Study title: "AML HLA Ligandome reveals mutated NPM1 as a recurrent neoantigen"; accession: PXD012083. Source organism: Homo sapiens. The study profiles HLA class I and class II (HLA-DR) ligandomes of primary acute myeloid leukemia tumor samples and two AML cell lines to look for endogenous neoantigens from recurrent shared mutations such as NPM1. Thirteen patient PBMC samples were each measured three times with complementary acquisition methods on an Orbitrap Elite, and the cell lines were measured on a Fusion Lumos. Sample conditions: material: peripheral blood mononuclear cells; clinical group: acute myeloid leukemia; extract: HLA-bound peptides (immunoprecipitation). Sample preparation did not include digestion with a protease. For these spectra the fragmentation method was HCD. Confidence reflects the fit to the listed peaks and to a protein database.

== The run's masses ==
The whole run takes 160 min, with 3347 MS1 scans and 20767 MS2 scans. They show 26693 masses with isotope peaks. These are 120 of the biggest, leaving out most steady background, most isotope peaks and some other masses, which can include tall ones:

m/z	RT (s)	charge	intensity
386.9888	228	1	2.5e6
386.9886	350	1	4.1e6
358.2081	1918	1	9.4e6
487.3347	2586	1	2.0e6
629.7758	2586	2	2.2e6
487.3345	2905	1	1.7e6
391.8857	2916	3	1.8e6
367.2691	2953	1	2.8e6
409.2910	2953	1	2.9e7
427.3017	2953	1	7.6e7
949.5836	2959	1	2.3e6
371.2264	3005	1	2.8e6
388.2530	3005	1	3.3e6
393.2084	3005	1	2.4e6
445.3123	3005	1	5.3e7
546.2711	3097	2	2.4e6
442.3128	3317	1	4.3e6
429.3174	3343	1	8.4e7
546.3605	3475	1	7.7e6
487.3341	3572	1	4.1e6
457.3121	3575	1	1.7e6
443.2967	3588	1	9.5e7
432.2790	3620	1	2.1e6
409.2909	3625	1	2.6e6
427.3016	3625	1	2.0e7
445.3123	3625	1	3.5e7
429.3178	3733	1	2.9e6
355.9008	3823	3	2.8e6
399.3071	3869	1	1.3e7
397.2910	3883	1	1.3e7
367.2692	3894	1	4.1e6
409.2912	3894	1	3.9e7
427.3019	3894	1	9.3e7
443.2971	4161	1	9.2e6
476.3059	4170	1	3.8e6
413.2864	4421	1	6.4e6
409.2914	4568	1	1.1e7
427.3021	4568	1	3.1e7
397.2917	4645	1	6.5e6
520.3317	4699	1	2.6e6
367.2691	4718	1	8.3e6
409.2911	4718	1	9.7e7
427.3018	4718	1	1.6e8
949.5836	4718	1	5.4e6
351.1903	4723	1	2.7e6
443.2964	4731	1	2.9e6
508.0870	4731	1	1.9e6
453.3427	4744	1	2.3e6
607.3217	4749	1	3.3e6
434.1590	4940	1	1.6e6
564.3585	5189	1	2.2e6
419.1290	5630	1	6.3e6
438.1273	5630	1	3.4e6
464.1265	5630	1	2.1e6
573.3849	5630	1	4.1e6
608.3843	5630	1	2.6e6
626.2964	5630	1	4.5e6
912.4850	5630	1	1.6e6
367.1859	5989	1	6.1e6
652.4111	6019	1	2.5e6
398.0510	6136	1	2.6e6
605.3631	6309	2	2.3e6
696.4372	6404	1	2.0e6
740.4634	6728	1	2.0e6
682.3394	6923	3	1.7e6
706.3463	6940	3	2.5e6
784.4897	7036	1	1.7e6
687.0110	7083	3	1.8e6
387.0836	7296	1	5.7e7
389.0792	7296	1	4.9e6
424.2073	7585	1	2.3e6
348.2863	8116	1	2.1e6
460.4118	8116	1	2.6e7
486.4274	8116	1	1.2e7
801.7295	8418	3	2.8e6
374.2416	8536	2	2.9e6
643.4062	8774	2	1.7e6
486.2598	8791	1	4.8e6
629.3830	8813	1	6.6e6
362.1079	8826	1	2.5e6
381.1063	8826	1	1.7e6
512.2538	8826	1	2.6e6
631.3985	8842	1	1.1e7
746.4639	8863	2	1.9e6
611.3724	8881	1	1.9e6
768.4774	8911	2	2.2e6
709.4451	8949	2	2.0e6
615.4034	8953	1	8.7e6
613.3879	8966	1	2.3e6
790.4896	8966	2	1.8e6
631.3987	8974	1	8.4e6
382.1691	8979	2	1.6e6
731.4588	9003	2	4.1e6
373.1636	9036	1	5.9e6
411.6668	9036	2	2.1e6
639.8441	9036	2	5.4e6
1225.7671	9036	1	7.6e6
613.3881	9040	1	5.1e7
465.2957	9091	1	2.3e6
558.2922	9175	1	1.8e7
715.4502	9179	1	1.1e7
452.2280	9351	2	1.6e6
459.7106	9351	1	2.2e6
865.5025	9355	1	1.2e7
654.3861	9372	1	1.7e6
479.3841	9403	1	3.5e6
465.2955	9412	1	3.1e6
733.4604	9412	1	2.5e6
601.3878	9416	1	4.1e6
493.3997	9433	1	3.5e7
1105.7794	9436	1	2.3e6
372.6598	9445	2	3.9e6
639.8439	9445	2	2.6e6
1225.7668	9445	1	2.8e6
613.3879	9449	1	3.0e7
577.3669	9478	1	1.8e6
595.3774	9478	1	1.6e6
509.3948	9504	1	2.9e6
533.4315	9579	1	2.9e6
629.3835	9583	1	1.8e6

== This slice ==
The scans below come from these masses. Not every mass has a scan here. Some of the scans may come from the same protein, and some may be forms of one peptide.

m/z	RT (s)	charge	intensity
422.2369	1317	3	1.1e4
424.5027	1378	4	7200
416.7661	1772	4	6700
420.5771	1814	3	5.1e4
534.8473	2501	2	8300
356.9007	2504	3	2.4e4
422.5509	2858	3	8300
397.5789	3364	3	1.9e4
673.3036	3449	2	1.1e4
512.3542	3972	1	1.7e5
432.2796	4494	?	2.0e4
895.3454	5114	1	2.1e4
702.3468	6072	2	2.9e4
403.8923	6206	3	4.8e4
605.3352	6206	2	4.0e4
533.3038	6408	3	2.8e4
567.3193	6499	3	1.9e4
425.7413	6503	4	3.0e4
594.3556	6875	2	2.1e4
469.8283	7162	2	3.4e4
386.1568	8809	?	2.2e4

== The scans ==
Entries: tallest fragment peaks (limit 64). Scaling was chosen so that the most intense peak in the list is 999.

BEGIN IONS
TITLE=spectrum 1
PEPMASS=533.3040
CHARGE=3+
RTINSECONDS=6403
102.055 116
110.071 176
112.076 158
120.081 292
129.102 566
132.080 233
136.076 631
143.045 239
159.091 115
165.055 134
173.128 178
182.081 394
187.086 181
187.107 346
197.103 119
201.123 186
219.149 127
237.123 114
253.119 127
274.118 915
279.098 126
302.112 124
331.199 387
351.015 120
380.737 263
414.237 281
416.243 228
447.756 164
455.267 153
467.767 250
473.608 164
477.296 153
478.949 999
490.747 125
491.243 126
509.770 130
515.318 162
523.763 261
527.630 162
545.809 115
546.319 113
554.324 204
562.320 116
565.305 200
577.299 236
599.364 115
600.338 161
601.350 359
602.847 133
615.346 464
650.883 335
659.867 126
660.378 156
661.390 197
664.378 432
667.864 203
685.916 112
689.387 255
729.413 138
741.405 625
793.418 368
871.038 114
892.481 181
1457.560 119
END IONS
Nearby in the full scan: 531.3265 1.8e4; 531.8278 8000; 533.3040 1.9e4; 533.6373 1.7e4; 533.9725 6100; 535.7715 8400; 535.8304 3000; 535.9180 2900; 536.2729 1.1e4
Proposed sequence: VFRRFVEVGRVAY
Estimated confidence: 0.99
Other possibilities: none in contention
Protein: Large ribosomal subunit protein eL14 (RPL14, P50914)
Peaks accounted for:
- immonium E, 102.06
- immonium F, 120.08
- immonium Y, 136.08
- y1, 182.08
- a2, 219.15
- y2, 253.12
- b7^2, 467.77
- parent-NH3^3, 527.63
- b9^2, 545.81
- y5, 565.31
- b10-NH3^2, 615.35
- y6, 664.38
- y11-NH3^2, 667.86
- b5-NH3, 689.39
- y12-NH3^2, 741.41
- y7, 793.42
- y8, 892.48

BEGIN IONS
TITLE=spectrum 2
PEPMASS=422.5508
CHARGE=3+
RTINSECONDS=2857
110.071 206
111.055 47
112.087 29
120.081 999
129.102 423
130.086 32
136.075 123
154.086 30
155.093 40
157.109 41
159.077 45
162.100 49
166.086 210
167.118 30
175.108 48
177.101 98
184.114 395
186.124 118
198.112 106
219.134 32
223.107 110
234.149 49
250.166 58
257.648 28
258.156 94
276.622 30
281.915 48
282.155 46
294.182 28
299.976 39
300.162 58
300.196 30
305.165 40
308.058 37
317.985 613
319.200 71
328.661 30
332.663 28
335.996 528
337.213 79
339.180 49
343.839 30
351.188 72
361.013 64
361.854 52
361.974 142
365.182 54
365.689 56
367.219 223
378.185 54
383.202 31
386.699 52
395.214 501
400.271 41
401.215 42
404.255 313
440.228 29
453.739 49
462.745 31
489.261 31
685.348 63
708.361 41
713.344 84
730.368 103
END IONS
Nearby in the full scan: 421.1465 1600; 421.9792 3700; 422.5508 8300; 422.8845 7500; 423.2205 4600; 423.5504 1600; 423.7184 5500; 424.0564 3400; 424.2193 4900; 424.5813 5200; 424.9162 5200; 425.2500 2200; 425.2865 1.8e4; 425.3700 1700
Proposed sequence: RTHFGGGKTTGF
Estimated confidence: 0.99
Other possibilities: none in contention
Protein: Small ribosomal subunit protein eS24 (RPS24, P62847)
Peaks accounted for:
- immonium H, 110.07
- immonium R-NH3, 112.09
- immonium F, 120.08
- y1, 166.09
- b3^2, 198.11
- y2, 223.11
- b2, 258.16
- b5^2, 300.16
- b6^2, 328.66
- a3, 367.22
- b3-NH3, 378.19
- b3, 395.21
- b9-H2O^2, 462.75
- a7, 685.35
- b7, 713.34

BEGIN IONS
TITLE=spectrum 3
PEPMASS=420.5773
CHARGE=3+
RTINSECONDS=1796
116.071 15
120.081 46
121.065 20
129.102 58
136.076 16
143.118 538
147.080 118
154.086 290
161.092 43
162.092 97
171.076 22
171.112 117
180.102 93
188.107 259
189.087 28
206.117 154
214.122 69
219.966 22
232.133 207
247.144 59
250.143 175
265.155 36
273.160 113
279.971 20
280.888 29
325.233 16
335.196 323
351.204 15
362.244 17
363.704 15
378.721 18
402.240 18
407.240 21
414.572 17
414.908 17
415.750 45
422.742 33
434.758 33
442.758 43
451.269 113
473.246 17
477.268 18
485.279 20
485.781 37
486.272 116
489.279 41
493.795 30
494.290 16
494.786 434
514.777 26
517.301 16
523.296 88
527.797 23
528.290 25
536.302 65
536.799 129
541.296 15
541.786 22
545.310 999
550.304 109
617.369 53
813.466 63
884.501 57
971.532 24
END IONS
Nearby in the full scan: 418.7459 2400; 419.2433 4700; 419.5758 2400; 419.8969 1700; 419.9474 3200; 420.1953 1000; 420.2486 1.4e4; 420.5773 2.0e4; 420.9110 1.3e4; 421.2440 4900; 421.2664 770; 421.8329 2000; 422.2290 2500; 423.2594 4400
Proposed sequence: GLTSAGRKSRGLG
Estimated confidence: 0.99
Other possibilities: none in contention
Protein: Large ribosomal subunit protein eL15 (RPL15, P61313)
Peaks accounted for:
- a2, 143.12
- TS-CO internal, 161.09
- TS-H2O internal, 171.08
- b2, 171.11
- TS internal, 189.09
- y7-NH3^2, 378.72
- y4, 402.24
- y8-NH3^2, 407.24
- parent-H2O^3, 414.57
- parent-H2O^3 isotope, 414.91
- y8^2, 415.75
- y9-NH3^2, 442.76
- y9^2, 451.27
- y10-H2O^2, 485.78
- y10-NH3^2, 486.27
- y5, 489.28
- y10^2, 494.79
- b11-NH3^2, 527.80
- b11^2, 536.30
- y11-NH3^2, 536.80
- y11^2, 545.31
- y6, 617.37
- y8-NH3, 813.47
- y9-NH3, 884.50
- y10-NH3, 971.53

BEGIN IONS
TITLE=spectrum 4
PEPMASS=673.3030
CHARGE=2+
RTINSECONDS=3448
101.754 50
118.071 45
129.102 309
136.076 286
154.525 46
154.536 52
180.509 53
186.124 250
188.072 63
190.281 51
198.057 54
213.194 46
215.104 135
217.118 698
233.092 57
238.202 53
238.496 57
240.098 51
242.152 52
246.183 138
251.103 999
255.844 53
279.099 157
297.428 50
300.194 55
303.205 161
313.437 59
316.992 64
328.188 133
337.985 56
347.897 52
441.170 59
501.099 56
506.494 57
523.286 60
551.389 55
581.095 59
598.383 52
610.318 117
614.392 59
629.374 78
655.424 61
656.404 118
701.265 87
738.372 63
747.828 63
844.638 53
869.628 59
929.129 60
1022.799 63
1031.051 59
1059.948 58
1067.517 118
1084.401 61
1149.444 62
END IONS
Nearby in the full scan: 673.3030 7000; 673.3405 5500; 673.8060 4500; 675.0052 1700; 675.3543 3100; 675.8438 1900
Proposed sequence: DYSNQQSGYGKV
Estimated confidence: 0.99
Other possibilities: none in contention
Protein: Heterogeneous nuclear ribonucleoprotein D0 (HNRNPD, Q14103)
Peaks accounted for:
- immonium Y, 136.08
- y2, 246.18
- a2, 251.10
- b2, 279.10
- y3, 303.21
- y5, 523.29
- y6, 610.32
- y7, 738.37
- y10, 1067.52

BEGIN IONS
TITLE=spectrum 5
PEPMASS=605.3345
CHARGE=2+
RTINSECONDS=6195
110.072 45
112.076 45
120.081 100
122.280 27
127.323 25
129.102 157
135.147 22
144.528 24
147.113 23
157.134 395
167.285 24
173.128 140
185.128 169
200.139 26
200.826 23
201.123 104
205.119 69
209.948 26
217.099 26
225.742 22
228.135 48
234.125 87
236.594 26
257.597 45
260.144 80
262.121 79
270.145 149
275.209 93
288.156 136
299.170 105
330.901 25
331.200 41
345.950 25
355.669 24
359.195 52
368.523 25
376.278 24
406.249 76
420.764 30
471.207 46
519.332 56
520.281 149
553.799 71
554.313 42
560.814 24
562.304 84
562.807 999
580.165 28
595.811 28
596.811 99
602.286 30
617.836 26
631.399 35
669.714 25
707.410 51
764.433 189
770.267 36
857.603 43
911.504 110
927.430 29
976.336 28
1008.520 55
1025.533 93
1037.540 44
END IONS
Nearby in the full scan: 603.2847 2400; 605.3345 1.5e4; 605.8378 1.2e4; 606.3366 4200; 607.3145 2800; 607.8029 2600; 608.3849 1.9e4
Proposed sequence: ALNFGSTLMKK
Estimated confidence: 0.99
Other possibilities: none in contention
Protein: Zinc transporter ZIP11 (SLC39A11, Q8N1S5)
Peaks accounted for:
- immonium F, 120.08
- y1-H2O, 129.10
- y1, 147.11
- a2, 157.13
- b2, 185.13
- y2, 275.21
- b3, 299.17
- GSTL internal, 359.20
- y3, 406.25
- y4, 519.33
- y10-H2O^2, 560.81
- y6, 707.41
- y7, 764.43
- y8, 911.50
- y9-NH3, 1008.52
- y9, 1025.53

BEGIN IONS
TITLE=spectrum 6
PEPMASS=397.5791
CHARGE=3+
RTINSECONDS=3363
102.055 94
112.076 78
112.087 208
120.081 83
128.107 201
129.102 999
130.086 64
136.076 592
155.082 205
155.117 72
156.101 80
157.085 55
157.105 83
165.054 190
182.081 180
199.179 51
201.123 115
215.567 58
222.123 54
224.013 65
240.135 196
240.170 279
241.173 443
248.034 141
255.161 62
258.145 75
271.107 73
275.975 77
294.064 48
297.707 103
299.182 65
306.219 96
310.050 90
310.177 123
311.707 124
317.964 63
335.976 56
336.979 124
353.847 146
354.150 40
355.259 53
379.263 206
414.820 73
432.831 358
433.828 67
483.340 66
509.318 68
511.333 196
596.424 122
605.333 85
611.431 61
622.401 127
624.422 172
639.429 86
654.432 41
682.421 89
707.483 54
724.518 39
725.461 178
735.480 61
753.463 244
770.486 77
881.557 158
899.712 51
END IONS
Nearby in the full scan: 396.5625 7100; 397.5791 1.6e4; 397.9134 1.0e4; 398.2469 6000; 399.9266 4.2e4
Proposed sequence: KSPQKIAKKY
Estimated confidence: 0.99
Other possibilities: none in contention
Protein: Band 4.1-like protein 1 (EPB41L1, Q9H4G0)
Peaks accounted for:
- immonium Y, 136.08
- y1, 182.08
- y4^2, 255.16
- y2, 310.18
- y4, 509.32
- y5, 622.40
- a6, 654.43
- b6, 682.42
- b7, 753.46
- b8, 881.56

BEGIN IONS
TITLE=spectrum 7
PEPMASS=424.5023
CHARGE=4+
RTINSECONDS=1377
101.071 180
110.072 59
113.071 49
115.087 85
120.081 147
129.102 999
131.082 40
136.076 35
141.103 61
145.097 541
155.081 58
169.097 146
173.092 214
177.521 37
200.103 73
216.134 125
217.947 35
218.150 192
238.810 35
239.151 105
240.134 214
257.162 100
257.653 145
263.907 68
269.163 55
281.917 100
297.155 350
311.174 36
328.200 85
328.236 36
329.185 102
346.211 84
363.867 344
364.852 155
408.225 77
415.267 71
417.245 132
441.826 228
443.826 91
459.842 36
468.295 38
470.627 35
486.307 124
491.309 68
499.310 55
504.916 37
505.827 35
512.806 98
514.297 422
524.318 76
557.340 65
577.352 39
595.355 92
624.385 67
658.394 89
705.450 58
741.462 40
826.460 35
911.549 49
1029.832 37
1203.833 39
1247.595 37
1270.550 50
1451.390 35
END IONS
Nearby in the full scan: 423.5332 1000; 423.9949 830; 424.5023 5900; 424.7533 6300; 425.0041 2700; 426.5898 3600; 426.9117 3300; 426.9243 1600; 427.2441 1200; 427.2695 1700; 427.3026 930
Proposed sequence: TAASKKAPAQKVPAQKA
Estimated confidence: 0.90
Other possibilities: none in contention
Protein: Large ribosomal subunit protein eL14 (RPL14, P50914)
Peaks accounted for:
- immonium Q, 101.07
- a2, 145.10
- b2-H2O, 155.08
- b2, 173.09
- a3, 216.13
- y2, 218.15
- APA internal, 240.13
- y5^2, 257.65
- PAQ internal, 297.16
- y3-H2O, 328.20
- KKA internal, 328.24
- y3-NH3, 329.19
- y3, 346.21
- ASKK internal, 415.27
- y4, 417.25
- y5, 514.30
- PAQKV internal, 524.32
- b7, 658.39
- y7, 741.46

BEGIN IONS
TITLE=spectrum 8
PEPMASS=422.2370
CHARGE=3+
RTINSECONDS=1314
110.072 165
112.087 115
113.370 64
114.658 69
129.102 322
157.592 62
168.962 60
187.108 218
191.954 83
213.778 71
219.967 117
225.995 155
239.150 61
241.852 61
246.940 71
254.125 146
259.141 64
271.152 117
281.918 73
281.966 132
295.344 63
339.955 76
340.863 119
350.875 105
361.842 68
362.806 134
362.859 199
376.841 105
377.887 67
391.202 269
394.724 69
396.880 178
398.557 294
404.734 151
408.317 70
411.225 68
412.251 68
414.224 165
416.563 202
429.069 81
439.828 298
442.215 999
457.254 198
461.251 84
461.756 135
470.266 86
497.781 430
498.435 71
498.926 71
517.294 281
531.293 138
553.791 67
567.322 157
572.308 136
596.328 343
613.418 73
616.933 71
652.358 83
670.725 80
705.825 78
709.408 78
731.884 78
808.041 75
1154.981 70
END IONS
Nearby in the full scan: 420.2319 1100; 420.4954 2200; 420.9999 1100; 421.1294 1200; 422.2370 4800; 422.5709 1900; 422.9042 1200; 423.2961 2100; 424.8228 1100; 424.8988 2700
Proposed sequence: NRGGGPIRNRPA
Estimated confidence: 0.95
Other possibilities: none in contention
Protein: THO complex subunit 4 (ALYREF, Q86V81)
Peaks accounted for:
- immonium R-NH3, 112.09
- y2, 187.11
- b2-NH3, 254.13
- b2, 271.15
- b8^2, 404.73
- y7^2, 412.25
- a5, 414.22
- parent-NH3^3, 416.56
- b5, 442.22
- y4, 457.25
- b9^2, 461.76
- y10^2, 497.78
- b10-NH3^2, 531.29
- y11-NH3^2, 567.32
- y5-NH3, 596.33
- b7, 652.36
- y6-NH3, 709.41

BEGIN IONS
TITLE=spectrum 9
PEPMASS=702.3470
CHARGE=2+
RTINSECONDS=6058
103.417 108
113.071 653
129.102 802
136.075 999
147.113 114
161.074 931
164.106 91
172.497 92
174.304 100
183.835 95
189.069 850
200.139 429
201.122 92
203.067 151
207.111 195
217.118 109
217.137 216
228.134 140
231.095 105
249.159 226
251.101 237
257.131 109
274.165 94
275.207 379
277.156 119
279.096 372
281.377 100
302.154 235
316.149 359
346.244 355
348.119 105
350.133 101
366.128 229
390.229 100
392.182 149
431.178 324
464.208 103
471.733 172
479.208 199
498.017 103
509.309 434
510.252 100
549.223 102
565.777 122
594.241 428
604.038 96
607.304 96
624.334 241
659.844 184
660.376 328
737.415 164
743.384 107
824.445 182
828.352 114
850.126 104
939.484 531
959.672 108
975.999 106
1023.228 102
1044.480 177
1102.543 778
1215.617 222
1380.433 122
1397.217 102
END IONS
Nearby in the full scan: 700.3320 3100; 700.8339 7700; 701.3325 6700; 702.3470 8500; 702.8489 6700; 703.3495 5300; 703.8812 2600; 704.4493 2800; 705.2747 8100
Proposed sequence: GMIYDSLDYAKK
Estimated confidence: 0.99
Other possibilities: none in contention
Protein: Small ribosomal subunit protein eS24 (RPS24, P62847)
Peaks accounted for:
- y1-H2O, 129.10
- immonium Y, 136.08
- y1, 147.11
- a2, 161.07
- b2, 189.07
- AK internal, 200.14
- SL internal, 201.12
- DS internal, 203.07
- IY-CO internal, 249.16
- YD-CO internal, 251.10
- y2, 275.21
- IY internal, 277.16
- YD internal, 279.10
- b3, 302.15
- DSL internal, 316.15
- y3, 346.24
- YDS-H2O internal, 348.12
- DYA internal, 350.13
- YDS internal, 366.13
- IYD internal, 392.18
- DSLD internal, 431.18
- y4, 509.31
- y5-NH3, 607.30
- y5, 624.33
- y6, 737.42
- y7, 824.45
- y8, 939.48
- y9, 1102.54
- y10, 1215.62

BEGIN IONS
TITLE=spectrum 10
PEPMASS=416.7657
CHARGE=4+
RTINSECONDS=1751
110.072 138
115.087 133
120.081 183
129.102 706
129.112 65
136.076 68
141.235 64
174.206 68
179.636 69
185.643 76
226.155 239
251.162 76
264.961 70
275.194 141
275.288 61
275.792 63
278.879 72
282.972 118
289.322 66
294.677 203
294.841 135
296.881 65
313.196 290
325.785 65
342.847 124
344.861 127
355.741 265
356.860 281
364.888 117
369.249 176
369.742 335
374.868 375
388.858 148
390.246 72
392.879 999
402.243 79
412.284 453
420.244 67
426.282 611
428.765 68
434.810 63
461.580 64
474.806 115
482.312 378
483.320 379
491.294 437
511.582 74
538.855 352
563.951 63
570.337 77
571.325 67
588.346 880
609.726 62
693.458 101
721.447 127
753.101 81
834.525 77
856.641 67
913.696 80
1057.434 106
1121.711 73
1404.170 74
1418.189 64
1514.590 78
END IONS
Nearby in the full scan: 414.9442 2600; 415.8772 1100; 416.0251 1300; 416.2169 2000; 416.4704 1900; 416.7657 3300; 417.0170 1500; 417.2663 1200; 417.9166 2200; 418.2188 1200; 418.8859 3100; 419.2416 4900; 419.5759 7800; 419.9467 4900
Proposed sequence: IAQRRILPKPTRKS
Estimated confidence: 0.99
Other possibilities: none in contention
Protein: Small ribosomal subunit protein eS7 (RPS7, P62081)
Peaks accounted for:
- y5^2, 294.68
- b5^2, 313.20
- b6^2, 369.74
- y3, 390.25
- b7^2, 426.28
- b8^2, 474.81
- y4, 491.29
- b9^2, 538.86
- y5-H2O, 570.34
- y5-NH3, 571.33
- y5, 588.35
- b6-NH3, 721.45
- b7-NH3, 834.53

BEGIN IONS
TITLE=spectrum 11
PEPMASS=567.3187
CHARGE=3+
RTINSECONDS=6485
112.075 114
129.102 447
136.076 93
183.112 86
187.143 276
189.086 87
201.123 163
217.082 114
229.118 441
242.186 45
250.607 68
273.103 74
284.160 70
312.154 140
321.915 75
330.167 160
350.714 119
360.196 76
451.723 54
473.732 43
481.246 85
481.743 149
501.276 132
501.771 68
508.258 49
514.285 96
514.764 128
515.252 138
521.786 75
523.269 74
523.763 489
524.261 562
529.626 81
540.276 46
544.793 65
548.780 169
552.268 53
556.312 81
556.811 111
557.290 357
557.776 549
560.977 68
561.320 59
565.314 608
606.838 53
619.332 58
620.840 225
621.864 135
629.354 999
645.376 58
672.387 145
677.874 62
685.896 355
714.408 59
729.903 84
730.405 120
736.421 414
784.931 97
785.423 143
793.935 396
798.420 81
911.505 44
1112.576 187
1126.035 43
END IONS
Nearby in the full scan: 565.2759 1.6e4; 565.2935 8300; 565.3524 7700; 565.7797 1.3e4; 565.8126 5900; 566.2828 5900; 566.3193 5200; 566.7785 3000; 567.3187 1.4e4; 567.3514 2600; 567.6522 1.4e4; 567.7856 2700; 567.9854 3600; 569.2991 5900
Proposed sequence: LDTIKSNLDRALGRQ
Estimated confidence: 0.99
Other possibilities: none in contention
Protein: Isocitrate dehydrogenase [NADP], mitochondrial (IDH2, P48735)
Peaks accounted for:
- DT-CO internal, 189.09
- a2, 201.12
- DT internal, 217.08
- b2, 229.12
- IK internal, 242.19
- b3-H2O, 312.15
- b3, 330.17
- y6^2, 350.71
- y3, 360.20
- y9^2, 521.79
- y14^3, 529.63
- parent-H2O^3, 561.32
- y10^2, 565.31
- y11-NH3^2, 620.84
- y11^2, 629.35
- y12^2, 685.90
- y13^2, 736.42
- y14-H2O^2, 784.93
- y14-NH3^2, 785.42
- y14^2, 793.94
- y7-NH3, 798.42
- y8-NH3, 911.51
- y10-NH3, 1112.58

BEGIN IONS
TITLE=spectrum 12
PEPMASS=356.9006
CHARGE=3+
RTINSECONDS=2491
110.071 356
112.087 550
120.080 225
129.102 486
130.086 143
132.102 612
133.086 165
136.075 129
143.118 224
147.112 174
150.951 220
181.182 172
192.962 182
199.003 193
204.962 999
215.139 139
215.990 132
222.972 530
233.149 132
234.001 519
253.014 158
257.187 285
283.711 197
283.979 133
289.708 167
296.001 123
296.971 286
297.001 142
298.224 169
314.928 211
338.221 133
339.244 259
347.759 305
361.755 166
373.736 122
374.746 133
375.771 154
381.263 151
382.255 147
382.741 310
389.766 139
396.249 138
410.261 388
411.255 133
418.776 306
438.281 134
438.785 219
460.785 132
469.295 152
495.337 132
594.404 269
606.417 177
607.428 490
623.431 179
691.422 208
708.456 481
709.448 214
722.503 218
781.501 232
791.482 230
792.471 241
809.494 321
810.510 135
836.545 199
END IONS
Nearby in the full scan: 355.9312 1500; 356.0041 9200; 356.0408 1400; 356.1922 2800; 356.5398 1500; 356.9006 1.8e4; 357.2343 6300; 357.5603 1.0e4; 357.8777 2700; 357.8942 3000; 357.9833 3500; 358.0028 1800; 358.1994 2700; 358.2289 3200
Proposed sequence: KPRKLVNTI
Estimated confidence: 0.99
Other possibilities: none in contention
Protein: Regulator of nonsense transcripts 1 (UPF1, Q92900)
Peaks accounted for:
- immonium R-NH3, 112.09
- y1, 132.10
- y2-H2O, 215.14
- y2, 233.15
- b6^2, 361.76
- b3, 382.26
- b7-NH3^2, 410.26
- b7^2, 418.78
- b8-NH3^2, 460.79
- b8^2, 469.30
- b5, 623.43
- b6, 722.50
- b7, 836.55

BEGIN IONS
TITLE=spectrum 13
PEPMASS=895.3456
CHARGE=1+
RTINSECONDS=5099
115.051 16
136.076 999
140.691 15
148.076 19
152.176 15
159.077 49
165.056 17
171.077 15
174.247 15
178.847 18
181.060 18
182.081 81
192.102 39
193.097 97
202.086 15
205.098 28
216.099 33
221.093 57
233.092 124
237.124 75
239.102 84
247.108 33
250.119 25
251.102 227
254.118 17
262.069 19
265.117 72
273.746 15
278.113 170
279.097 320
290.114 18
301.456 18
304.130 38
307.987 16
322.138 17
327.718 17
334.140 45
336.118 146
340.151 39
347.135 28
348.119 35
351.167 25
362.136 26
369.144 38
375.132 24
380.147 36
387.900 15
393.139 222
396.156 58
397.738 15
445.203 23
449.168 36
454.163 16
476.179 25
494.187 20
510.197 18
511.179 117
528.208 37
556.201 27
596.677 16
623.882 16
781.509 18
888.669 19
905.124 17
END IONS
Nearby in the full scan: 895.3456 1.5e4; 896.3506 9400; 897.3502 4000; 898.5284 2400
Proposed sequence: GGYDYTGY
Estimated confidence: 0.99
Other possibilities: none in contention
Protein: Heterogeneous nuclear ribonucleoprotein D0 (HNRNPD, Q14103) (or a close relative)
Peaks accounted for:
- b2, 115.05
- immonium Y, 136.08
- TG internal, 159.08
- y1, 182.08
- y2-H2O, 221.09
- YT-CO internal, 237.12
- y2, 239.10
- YT-H2O internal, 247.11
- a3, 250.12
- YD-CO internal, 251.10
- YT internal, 265.12
- b3, 278.11
- YD internal, 279.10
- y3-H2O, 322.14
- GYD internal, 336.12
- y3, 340.15
- DYT-H2O internal, 362.14
- b4-H2O, 375.13
- DYT internal, 380.15
- b4, 393.14
- a5, 528.21
- b5, 556.20

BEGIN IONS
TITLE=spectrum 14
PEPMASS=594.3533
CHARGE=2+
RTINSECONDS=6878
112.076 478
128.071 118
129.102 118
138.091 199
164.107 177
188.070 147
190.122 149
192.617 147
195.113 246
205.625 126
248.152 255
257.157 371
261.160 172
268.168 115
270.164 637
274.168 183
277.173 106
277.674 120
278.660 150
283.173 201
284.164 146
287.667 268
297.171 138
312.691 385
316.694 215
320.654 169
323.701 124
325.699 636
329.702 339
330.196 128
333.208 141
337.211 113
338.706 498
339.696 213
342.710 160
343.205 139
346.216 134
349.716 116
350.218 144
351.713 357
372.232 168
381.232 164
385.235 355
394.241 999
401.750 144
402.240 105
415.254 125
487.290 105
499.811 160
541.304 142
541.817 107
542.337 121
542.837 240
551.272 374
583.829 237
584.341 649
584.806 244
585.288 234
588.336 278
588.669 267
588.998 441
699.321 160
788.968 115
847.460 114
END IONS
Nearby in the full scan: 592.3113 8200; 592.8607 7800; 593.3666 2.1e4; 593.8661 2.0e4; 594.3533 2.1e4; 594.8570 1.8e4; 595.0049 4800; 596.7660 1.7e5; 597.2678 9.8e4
Proposed sequence: none found

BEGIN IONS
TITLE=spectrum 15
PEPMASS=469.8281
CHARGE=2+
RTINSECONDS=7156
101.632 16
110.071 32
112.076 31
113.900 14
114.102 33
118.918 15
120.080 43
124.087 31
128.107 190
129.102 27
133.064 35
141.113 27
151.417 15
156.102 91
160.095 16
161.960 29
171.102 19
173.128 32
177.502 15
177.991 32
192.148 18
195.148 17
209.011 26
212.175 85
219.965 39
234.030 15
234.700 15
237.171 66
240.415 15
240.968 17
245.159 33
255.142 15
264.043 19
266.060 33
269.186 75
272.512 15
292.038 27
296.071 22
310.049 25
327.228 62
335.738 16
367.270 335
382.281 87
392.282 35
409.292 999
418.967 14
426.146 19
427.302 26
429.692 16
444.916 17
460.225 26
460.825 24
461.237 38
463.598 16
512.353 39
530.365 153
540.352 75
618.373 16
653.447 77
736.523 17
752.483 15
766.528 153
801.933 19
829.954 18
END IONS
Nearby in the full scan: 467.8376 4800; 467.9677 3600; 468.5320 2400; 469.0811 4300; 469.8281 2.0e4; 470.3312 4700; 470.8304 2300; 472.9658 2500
Proposed sequence: unidentified

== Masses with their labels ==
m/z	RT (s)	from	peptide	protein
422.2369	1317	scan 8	NRGGGPIRNRPA	ALYREF
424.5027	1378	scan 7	TAASKKAPAQKVPAQKA	RPL14
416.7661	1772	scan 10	IAQRRILPKPTRKS	RPS7
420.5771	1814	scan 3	GLTSAGRKSRGLG	RPL15
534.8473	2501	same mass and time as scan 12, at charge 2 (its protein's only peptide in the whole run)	KPRKLVNTI	UPF1 (rests on one peptide)
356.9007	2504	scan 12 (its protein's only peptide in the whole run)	KPRKLVNTI	UPF1 (rests on one peptide)
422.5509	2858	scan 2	RTHFGGGKTTGF	RPS24
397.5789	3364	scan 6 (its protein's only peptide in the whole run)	KSPQKIAKKY	EPB41L1 (rests on one peptide)
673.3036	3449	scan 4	DYSNQQSGYGKV	HNRNPD
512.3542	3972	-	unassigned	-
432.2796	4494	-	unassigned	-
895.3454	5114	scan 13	GGYDYTGY	HNRNPD (or a close relative)
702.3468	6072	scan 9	GMIYDSLDYAKK	RPS24
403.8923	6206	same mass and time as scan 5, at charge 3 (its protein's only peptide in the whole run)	ALNFGSTLMKK	SLC39A11 (rests on one peptide)
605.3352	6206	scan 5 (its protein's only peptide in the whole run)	ALNFGSTLMKK	SLC39A11 (rests on one peptide)
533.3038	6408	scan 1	VFRRFVEVGRVAY	RPL14
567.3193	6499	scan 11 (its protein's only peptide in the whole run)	LDTIKSNLDRALGRQ	IDH2 (rests on one peptide)
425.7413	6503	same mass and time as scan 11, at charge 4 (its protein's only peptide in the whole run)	LDTIKSNLDRALGRQ	IDH2 (rests on one peptide)
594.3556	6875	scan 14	unassigned	-
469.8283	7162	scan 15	unassigned	-
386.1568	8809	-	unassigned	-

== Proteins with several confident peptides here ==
- Scans 1 and 7: 2 peptides of Large ribosomal subunit protein eL14 (RPL14, P50914). These scans cover residues 2-14 and 167-183 of its 215 residues.
- Scans 2 and 9: 2 peptides of Small ribosomal subunit protein eS24 (RPS24, P62847). These scans cover residues 61-84 of its 133 residues.
- Scans 4 and 13: 2 peptides of Heterogeneous nuclear ribonucleoprotein D0 (HNRNPD, Q14103). These scans cover residues 316-323 and 331-342 of its 355 residues. 1 of the peptides could also come from a close relative.